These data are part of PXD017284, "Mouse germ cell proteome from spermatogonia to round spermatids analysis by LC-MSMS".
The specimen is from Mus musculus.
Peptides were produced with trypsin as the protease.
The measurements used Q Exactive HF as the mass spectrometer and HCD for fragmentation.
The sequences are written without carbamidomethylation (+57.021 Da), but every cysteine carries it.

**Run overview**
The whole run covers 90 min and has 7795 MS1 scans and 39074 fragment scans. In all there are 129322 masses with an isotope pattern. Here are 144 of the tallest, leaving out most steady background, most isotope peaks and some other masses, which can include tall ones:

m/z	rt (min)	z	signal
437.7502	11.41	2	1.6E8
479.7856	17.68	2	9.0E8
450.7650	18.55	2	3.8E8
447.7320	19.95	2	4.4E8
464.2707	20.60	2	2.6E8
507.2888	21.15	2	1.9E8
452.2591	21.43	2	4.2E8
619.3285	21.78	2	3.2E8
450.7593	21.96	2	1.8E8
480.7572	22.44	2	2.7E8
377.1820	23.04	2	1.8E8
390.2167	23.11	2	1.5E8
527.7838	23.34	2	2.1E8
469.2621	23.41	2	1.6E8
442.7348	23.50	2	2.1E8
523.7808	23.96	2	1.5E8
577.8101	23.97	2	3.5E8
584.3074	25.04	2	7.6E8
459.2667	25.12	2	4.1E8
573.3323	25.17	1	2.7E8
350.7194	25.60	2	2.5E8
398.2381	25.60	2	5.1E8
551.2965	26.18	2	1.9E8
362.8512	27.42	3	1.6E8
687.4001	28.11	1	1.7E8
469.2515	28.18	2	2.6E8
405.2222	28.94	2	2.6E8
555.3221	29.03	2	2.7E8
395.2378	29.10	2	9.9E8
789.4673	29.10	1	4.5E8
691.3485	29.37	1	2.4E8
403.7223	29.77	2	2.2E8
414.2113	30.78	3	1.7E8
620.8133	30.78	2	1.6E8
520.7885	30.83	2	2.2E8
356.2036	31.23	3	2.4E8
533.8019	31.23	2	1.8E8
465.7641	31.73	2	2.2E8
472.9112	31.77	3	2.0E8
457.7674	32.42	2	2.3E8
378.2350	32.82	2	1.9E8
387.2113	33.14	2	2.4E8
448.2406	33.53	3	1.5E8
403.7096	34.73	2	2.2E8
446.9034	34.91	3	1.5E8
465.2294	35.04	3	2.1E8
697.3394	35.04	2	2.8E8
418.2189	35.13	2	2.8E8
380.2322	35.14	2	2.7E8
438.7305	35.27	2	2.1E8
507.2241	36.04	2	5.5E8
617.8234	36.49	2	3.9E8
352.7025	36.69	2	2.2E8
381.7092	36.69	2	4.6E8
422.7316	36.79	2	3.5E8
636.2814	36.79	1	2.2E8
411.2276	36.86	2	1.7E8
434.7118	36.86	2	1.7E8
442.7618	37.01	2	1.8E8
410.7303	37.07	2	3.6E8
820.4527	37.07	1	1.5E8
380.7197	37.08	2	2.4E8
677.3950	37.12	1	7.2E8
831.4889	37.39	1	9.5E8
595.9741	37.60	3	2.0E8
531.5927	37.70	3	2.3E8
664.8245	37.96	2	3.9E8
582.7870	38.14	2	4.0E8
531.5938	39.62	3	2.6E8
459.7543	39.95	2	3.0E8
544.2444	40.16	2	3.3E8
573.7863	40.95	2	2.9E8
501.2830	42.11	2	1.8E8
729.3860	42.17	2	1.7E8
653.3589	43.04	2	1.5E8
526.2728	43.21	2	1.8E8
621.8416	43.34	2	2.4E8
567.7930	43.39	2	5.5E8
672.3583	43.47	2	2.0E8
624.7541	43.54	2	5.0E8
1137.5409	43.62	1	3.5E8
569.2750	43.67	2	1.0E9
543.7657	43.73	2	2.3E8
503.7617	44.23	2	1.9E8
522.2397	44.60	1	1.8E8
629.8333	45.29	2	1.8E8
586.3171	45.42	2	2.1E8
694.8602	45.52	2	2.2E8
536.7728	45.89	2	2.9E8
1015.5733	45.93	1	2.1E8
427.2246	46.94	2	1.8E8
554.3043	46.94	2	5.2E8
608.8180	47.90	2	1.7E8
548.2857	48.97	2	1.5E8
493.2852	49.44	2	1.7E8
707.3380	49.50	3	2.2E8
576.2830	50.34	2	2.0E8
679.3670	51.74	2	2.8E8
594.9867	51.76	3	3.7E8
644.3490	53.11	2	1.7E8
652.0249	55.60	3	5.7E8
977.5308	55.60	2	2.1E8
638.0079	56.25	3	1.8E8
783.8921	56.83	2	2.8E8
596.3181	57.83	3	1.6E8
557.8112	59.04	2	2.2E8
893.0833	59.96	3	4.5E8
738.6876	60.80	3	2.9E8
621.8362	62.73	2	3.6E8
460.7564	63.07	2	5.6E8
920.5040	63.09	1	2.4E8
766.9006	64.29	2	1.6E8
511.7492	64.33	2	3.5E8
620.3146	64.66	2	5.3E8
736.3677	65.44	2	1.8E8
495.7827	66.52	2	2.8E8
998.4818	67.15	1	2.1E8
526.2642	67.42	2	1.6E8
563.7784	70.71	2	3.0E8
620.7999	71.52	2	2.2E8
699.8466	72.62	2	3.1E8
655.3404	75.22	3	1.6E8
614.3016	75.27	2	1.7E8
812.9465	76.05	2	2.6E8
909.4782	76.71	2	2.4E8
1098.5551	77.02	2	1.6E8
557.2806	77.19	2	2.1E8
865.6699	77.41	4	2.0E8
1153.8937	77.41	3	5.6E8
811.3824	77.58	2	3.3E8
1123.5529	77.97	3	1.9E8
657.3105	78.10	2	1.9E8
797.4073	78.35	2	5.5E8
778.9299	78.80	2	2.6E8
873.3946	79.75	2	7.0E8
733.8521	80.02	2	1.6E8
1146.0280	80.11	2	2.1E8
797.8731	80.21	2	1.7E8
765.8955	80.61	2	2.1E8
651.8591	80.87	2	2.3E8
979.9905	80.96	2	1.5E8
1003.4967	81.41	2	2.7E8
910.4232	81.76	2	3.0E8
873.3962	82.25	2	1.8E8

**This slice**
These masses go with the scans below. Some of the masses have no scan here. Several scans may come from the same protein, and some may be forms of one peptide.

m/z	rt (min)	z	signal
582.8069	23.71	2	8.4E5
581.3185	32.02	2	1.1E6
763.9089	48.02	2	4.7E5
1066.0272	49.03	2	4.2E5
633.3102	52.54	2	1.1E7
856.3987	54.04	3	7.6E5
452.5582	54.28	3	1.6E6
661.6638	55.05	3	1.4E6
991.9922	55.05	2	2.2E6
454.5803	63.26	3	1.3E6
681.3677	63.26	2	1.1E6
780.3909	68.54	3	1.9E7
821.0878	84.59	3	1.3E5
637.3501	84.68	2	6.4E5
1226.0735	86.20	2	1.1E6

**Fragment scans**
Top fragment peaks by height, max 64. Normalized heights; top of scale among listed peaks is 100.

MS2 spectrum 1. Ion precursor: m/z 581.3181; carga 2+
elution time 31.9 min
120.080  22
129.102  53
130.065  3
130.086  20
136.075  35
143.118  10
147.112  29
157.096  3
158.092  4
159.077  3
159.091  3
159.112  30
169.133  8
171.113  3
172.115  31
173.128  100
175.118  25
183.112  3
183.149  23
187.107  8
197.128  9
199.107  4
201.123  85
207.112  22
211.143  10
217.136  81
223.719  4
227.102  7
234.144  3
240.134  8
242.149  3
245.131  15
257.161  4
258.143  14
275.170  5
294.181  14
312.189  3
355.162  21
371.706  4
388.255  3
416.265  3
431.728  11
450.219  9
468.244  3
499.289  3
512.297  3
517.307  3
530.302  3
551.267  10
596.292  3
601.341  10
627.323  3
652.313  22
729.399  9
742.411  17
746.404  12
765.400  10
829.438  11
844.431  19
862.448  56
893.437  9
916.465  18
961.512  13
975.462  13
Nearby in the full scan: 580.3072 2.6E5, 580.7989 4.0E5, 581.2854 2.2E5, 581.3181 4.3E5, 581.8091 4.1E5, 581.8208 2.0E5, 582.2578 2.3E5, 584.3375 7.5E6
Proposed peptides:
1. TVVPLTTSSEK	0.99
Ion assignments: y1-H2O 129.10 | y1-NH3 130.09 | y1 147.11 | a2 173.13 | b2-H2O 183.11 | b2 201.12 | y2-H2O 258.14 | int. PLT-H2O 294.18 | int. PLT 312.19 | y8(2+) 431.73 | y4 450.22 | y5 551.27 | y6 652.31 | y7 765.40 | y8 862.45 | y9 961.51

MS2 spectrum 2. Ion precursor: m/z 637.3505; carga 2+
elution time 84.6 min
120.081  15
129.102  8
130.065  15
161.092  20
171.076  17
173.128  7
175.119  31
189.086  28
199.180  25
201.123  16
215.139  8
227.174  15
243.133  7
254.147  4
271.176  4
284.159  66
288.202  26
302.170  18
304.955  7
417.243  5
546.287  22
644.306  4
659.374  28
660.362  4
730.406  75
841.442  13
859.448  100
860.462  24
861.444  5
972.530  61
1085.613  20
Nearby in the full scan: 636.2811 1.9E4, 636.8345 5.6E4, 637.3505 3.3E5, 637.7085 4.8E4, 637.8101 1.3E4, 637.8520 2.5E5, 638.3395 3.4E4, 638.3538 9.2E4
Proposed peptides:
1. TSLLEALEELR	0.99
Ion assignments: a2 161.09 | b2-H2O 171.08 | int. SL-CO 173.13 | y1 175.12 | b2 189.09 | int. LL-CO 199.18 | int. SL 201.12 | int. LE-CO 215.14 | int. LL 227.17 | int. LE 243.13 | y2-NH3 271.18 | b3-H2O 284.16 | y2 288.20 | b3 302.17 | y3 417.24 | y4 546.29 | y5 659.37 | y6 730.41 | y7-H2O 841.44 | y7 859.45 | y8 972.53 | y9 1085.61

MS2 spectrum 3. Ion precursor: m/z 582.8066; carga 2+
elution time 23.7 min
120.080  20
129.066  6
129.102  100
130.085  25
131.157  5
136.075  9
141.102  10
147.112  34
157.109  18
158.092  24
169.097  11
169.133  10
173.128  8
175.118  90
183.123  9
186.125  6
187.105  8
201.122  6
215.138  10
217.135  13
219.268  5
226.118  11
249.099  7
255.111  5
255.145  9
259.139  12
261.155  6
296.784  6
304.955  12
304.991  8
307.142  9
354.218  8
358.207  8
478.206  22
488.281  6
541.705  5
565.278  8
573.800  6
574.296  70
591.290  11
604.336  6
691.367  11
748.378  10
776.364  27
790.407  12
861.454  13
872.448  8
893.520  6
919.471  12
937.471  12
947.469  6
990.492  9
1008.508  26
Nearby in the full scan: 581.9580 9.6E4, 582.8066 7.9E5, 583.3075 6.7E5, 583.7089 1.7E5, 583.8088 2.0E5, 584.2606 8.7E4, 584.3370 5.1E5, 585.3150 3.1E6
Proposed peptides:
1. RAFSEGQITR	0.99
Ion assignments: immonium F 120.08 | y1-H2O 157.11 | y1-NH3 158.09 | y1 175.12 | int. IT 215.14 | y2-NH3 259.14 | precursor-H2O(2+) 573.80 | precursor-NH3(2+) 574.30 | b5 591.29 | b7 776.36 | y7 790.41 | y8-H2O 919.47 | y8 937.47 | b9 990.49 | y9 1008.51

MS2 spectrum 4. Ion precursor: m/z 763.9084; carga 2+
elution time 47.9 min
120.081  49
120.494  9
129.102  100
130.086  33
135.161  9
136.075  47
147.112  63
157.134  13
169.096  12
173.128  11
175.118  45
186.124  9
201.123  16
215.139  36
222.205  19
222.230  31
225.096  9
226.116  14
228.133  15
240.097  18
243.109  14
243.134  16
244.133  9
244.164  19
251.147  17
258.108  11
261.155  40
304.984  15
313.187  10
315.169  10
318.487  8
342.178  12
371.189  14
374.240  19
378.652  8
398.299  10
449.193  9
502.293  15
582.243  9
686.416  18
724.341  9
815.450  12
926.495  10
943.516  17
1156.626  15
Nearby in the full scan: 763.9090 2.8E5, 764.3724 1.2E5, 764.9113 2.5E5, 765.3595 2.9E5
Proposed peptides:
1. LEQNVQEAIQLNK	0.99
Ion assignments: y1-H2O 129.10 | y1-NH3 130.09 | y1 147.11 | a2 215.14 | b2 243.13 | y2-NH3 244.13 | y2 261.16 | int. AIQ 313.19 | int. QNV 342.18 | b3 371.19 | y3 374.24 | y4 502.29 | y6 686.42 | y7 815.45 | y8-NH3 926.50 | y8 943.52 | y10 1156.63

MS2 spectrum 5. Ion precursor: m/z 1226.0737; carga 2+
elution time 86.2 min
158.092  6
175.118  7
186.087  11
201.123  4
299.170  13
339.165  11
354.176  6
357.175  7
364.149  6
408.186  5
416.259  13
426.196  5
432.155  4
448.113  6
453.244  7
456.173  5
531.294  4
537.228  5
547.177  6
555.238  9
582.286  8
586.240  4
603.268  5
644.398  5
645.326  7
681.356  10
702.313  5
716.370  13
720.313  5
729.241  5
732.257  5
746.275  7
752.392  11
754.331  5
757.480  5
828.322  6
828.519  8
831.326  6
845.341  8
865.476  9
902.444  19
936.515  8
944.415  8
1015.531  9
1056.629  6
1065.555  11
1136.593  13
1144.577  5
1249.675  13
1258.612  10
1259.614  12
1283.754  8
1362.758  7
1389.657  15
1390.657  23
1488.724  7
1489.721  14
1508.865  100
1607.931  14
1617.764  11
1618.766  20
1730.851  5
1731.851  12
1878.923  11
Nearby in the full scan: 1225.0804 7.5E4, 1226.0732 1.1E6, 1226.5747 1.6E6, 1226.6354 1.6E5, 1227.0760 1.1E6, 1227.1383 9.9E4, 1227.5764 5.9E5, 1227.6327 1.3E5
Proposed peptides:
1. EVQSEFIEVMN[+0.9840]EIWANDQIR	0.95
Ion assignments: y1-NH3 158.09 | y1 175.12 | a2 201.12 | b3-H2O 339.17 | b3 357.18 | int. SEF 364.15 | y3 416.26 | b4-H2O 426.20 | y4 531.29 | b5-H2O 555.24 | y5 645.33 | b6-H2O 702.31 | y6 716.37 | b6 720.31 | y7 902.44 | y8 1015.53 | y9 1144.58 | y10 1259.61 | y11 1390.66 | y12 1489.72 | y13 1618.77 | y14 1731.85 | y15 1878.92

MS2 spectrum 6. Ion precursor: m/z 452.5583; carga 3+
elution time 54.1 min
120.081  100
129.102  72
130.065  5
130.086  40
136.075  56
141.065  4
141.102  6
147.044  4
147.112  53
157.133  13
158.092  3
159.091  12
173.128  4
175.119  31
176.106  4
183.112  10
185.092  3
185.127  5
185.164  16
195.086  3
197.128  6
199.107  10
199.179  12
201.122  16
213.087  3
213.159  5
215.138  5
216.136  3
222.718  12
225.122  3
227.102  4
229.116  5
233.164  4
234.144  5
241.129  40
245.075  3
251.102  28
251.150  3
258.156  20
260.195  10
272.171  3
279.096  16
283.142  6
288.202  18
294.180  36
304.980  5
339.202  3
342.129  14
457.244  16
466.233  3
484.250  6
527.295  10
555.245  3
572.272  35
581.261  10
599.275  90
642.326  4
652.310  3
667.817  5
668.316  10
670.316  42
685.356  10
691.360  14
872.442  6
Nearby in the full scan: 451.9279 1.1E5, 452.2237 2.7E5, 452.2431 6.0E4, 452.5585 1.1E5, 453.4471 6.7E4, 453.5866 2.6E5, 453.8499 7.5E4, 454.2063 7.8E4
Proposed peptides:
1. TRPEDAIDYFK isolated at M+1	0.99
Ion assignments: immonium F 120.08 | y1-H2O 129.10 | y1-NH3 130.09 | immonium Y 136.08 | y1 147.11 | int. AI-CO 157.13 | int. AI 185.13 | int. PE-CO 199.11 | int. PE 227.10 | b2-NH3 241.13 | int. ED 245.08 | int. DY-CO 251.10 | b2 258.16 | int. DY 279.10 | y2 294.18 | int. PED 342.13 | y3 457.24 | b4 484.25 | y4-NH3 555.25 | y4 572.27 | b5-H2O 581.26 | b5 599.28 | b6-H2O 652.31 | b6 670.32 | y5 685.36

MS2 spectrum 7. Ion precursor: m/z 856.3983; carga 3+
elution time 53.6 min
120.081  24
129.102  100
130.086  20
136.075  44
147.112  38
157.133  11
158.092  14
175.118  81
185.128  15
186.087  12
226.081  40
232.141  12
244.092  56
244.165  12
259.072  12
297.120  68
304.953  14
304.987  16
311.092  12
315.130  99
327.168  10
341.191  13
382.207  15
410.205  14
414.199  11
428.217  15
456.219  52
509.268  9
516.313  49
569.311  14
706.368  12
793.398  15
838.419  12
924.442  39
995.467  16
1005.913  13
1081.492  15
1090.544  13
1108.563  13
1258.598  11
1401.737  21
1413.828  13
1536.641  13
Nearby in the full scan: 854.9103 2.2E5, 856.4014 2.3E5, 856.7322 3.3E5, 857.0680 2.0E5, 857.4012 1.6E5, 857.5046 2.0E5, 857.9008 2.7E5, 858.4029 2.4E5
Proposed peptides:
1. ENALVQM[+15.9949]ADGSQAQLAMSHLN[+0.9840]GHK	0.98
Ion assignments: y1-H2O 129.10 | y1-NH3 130.09 | y1 147.11 | int. AL-CO 157.13 | int. NA-CO 158.09 | int. AL 185.13 | int. NA 186.09 | b2-H2O 226.08 | b2 244.09 | b3-H2O 297.12 | b3 315.13 | y3 341.19 | b4-H2O 410.21 | b4 428.22 | y4 456.22 | b5-H2O 509.27 | y5 569.31 | y6 706.37 | y7 793.40 | y8 924.44 | y9 995.47 | y10-H2O 1090.54 | y10 1108.56

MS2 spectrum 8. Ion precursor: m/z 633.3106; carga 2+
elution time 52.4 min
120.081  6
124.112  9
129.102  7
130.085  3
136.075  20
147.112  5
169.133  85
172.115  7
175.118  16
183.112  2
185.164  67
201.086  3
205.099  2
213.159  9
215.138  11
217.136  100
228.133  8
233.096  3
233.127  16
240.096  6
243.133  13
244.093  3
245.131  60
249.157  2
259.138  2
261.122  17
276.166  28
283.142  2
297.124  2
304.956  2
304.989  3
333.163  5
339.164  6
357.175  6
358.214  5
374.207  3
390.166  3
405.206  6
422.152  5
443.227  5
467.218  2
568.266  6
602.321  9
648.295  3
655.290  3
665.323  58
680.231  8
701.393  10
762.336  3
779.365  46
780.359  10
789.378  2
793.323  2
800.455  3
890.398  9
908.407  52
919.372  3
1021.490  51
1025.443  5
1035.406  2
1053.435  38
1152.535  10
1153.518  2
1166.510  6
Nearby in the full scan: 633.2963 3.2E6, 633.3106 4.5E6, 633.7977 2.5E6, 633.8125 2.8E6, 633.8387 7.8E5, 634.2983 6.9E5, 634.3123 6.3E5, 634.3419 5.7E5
Proposed peptides:
1. LMIENPYETR	0.99
Ion assignments: immonium Y 136.08 | y1 175.12 | int. IE-CO 215.14 | a2 217.14 | int. PY-CO 233.13 | int. IE 243.13 | int. EN 244.09 | b2 245.13 | y2-NH3 259.14 | int. PY 261.12 | y2 276.17 | y5(2+) 333.16 | int. IEN-H2O 339.16 | int. IEN 357.18 | b3 358.21 | int. PYE 390.17 | y3 405.21 | y4 568.27 | y5-NH3 648.30 | y5 665.32 | y6-NH3 762.34 | y6 779.37 | y7-H2O 890.40 | y7 908.41 | y8 1021.49 | y9 1152.54

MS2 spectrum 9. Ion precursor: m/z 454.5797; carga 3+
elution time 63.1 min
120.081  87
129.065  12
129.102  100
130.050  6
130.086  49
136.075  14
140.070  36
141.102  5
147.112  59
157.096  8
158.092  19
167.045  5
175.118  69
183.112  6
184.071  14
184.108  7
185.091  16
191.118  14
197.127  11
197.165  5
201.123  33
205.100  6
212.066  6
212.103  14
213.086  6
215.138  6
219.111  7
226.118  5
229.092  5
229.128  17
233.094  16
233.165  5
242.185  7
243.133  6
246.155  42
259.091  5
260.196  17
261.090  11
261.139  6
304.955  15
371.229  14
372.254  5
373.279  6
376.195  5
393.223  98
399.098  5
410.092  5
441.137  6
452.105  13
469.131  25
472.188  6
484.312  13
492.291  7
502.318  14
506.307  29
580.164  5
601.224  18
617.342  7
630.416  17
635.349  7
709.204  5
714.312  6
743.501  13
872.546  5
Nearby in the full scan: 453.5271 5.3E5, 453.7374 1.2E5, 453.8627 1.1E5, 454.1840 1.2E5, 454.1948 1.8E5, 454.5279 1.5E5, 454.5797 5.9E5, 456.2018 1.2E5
Proposed peptides:
1. QTMEELKELLK	0.99
Ion assignments: y1-H2O 129.10 | y1-NH3 130.09 | y1 147.11 | b2-H2O 212.10 | b2-NH3 213.09 | y2-H2O 242.19 | y2 260.20 | int. ELK 371.23 | y6(2+) 372.25 | y3 373.28 | b4-H2O 472.19 | y4-H2O 484.31 | y8-H2O(2+) 492.29 | y4 502.32 | b5-H2O 601.22 | y10(2+) 617.34 | y5 630.42 | b6-H2O 714.31 | y6 743.50 | y7 872.55

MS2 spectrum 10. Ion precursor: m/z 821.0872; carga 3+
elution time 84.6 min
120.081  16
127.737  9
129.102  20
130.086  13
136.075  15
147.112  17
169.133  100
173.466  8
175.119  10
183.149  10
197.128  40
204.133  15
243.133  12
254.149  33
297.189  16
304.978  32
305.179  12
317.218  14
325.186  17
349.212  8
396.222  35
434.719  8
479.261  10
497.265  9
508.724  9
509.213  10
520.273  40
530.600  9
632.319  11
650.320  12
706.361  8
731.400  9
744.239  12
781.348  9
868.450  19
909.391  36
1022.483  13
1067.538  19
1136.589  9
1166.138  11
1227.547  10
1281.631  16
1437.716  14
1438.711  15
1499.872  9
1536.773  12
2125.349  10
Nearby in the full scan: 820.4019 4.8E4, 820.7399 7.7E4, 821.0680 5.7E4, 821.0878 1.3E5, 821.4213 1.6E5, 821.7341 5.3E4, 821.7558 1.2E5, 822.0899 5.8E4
Proposed peptides:
1. PVGAATLADEVGVDVAQHVAEDLGK	0.99
Ion assignments: y1-H2O 129.10 | y1-NH3 130.09 | y1 147.11 | a2 169.13 | b2 197.13 | y2 204.13 | b3 254.15 | a4 297.19 | y3 317.22 | b4 325.19 | b5 396.22 | y8(2+) 434.72 | b6-H2O 479.26 | b6 497.27 | y6 632.32 | y7 731.40 | y8 868.45 | y10 1067.54 | y12 1281.63 | y14 1437.72 | y14+i 1438.71 | y15 1536.77

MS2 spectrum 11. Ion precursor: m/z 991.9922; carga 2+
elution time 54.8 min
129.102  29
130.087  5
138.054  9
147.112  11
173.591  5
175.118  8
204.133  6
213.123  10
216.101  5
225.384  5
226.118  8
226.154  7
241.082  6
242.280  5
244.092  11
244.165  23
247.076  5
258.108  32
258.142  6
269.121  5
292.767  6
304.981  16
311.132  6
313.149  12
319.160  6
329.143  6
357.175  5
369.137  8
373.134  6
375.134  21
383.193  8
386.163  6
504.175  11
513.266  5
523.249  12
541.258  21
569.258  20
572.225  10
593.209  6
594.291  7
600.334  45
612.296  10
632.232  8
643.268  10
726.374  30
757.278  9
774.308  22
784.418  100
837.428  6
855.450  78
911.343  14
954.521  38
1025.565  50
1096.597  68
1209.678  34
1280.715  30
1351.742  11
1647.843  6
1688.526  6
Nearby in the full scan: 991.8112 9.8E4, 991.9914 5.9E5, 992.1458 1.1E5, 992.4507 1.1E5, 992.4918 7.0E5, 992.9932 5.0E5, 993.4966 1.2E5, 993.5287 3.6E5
Proposed peptides:
1. MDQEQAALAAVAPSPTSAPK	0.99
Ion assignments: y1-H2O 129.10 | y1-NH3 130.09 | y1 147.11 | y2-H2O 226.15 | int. DQ 244.09 | y2 244.17 | b2 247.08 | int. QE 258.11 | int. EQA-H2O 311.13 | int. EQA 329.14 | int. PTSA 357.18 | int. DQE 373.13 | b3 375.13 | int. PSPT 383.19 | int. QEQ 386.16 | b4 504.18 | int. PSPTSA 541.26 | y6 600.33 | b5 632.23 | b7-NH3 757.28 | b7 774.31 | y8 784.42 | y9 855.45 | y10 954.52 | y11 1025.57 | y12 1096.60 | y13 1209.68 | y14 1280.72 | y15 1351.74

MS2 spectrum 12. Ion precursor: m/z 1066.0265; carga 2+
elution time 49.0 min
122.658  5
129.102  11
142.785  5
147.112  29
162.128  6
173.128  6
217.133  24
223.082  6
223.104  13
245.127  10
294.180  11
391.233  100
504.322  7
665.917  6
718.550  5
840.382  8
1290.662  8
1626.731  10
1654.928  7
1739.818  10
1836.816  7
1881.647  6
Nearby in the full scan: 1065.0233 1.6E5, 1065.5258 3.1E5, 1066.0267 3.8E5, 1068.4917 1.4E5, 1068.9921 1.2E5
Proposed peptides: no peptide assigned

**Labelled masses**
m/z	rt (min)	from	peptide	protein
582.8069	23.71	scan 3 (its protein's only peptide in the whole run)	RAFSEGQITR	Cdca7l (rests on one peptide)
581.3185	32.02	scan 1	TVVPLTTSSEK	Ccdc73
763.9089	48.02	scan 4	LEQNVQEAIQLNK	Ccdc73
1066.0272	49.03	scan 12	unknown	-
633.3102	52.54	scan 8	LMIENPYETR	Unc119b
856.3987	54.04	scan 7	ENALVQM[+15.9949]ADGSQAQLAMSHLN[+0.9840]GHK	Ptbp1
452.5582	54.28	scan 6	TRPEDAIDYFK isolated at M+1	Nsun5
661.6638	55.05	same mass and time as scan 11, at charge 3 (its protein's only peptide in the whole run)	MDQEQAALAAVAPSPTSAPK	Cpeb1 (rests on one peptide)
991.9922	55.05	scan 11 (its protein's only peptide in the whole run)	MDQEQAALAAVAPSPTSAPK	Cpeb1 (rests on one peptide)
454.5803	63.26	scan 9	QTMEELKELLK	Hgs
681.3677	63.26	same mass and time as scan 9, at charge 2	QTMEELKELLK	Hgs
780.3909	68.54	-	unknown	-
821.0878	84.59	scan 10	PVGAATLADEVGVDVAQHVAEDLGK	Hadha
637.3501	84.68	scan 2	TSLLEALEELR	Ccdc73
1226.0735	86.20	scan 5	EVQSEFIEVMN[+0.9840]EIWANDQIR	Hadha

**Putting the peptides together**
- Scans 1, 2 and 4: 3 peptides of Coiled-coil domain-containing protein 73 (Ccdc73, Q8CDM4). These scans cover residues 33-43, 186-198 and 786-796 of its 1066 residues.
- Scans 5 and 10: 2 peptides of Trifunctional enzyme subunit alpha, mitochondrial (Hadha, Q8BMS1). These scans cover residues 67-86 and 581-605 of its 763 residues.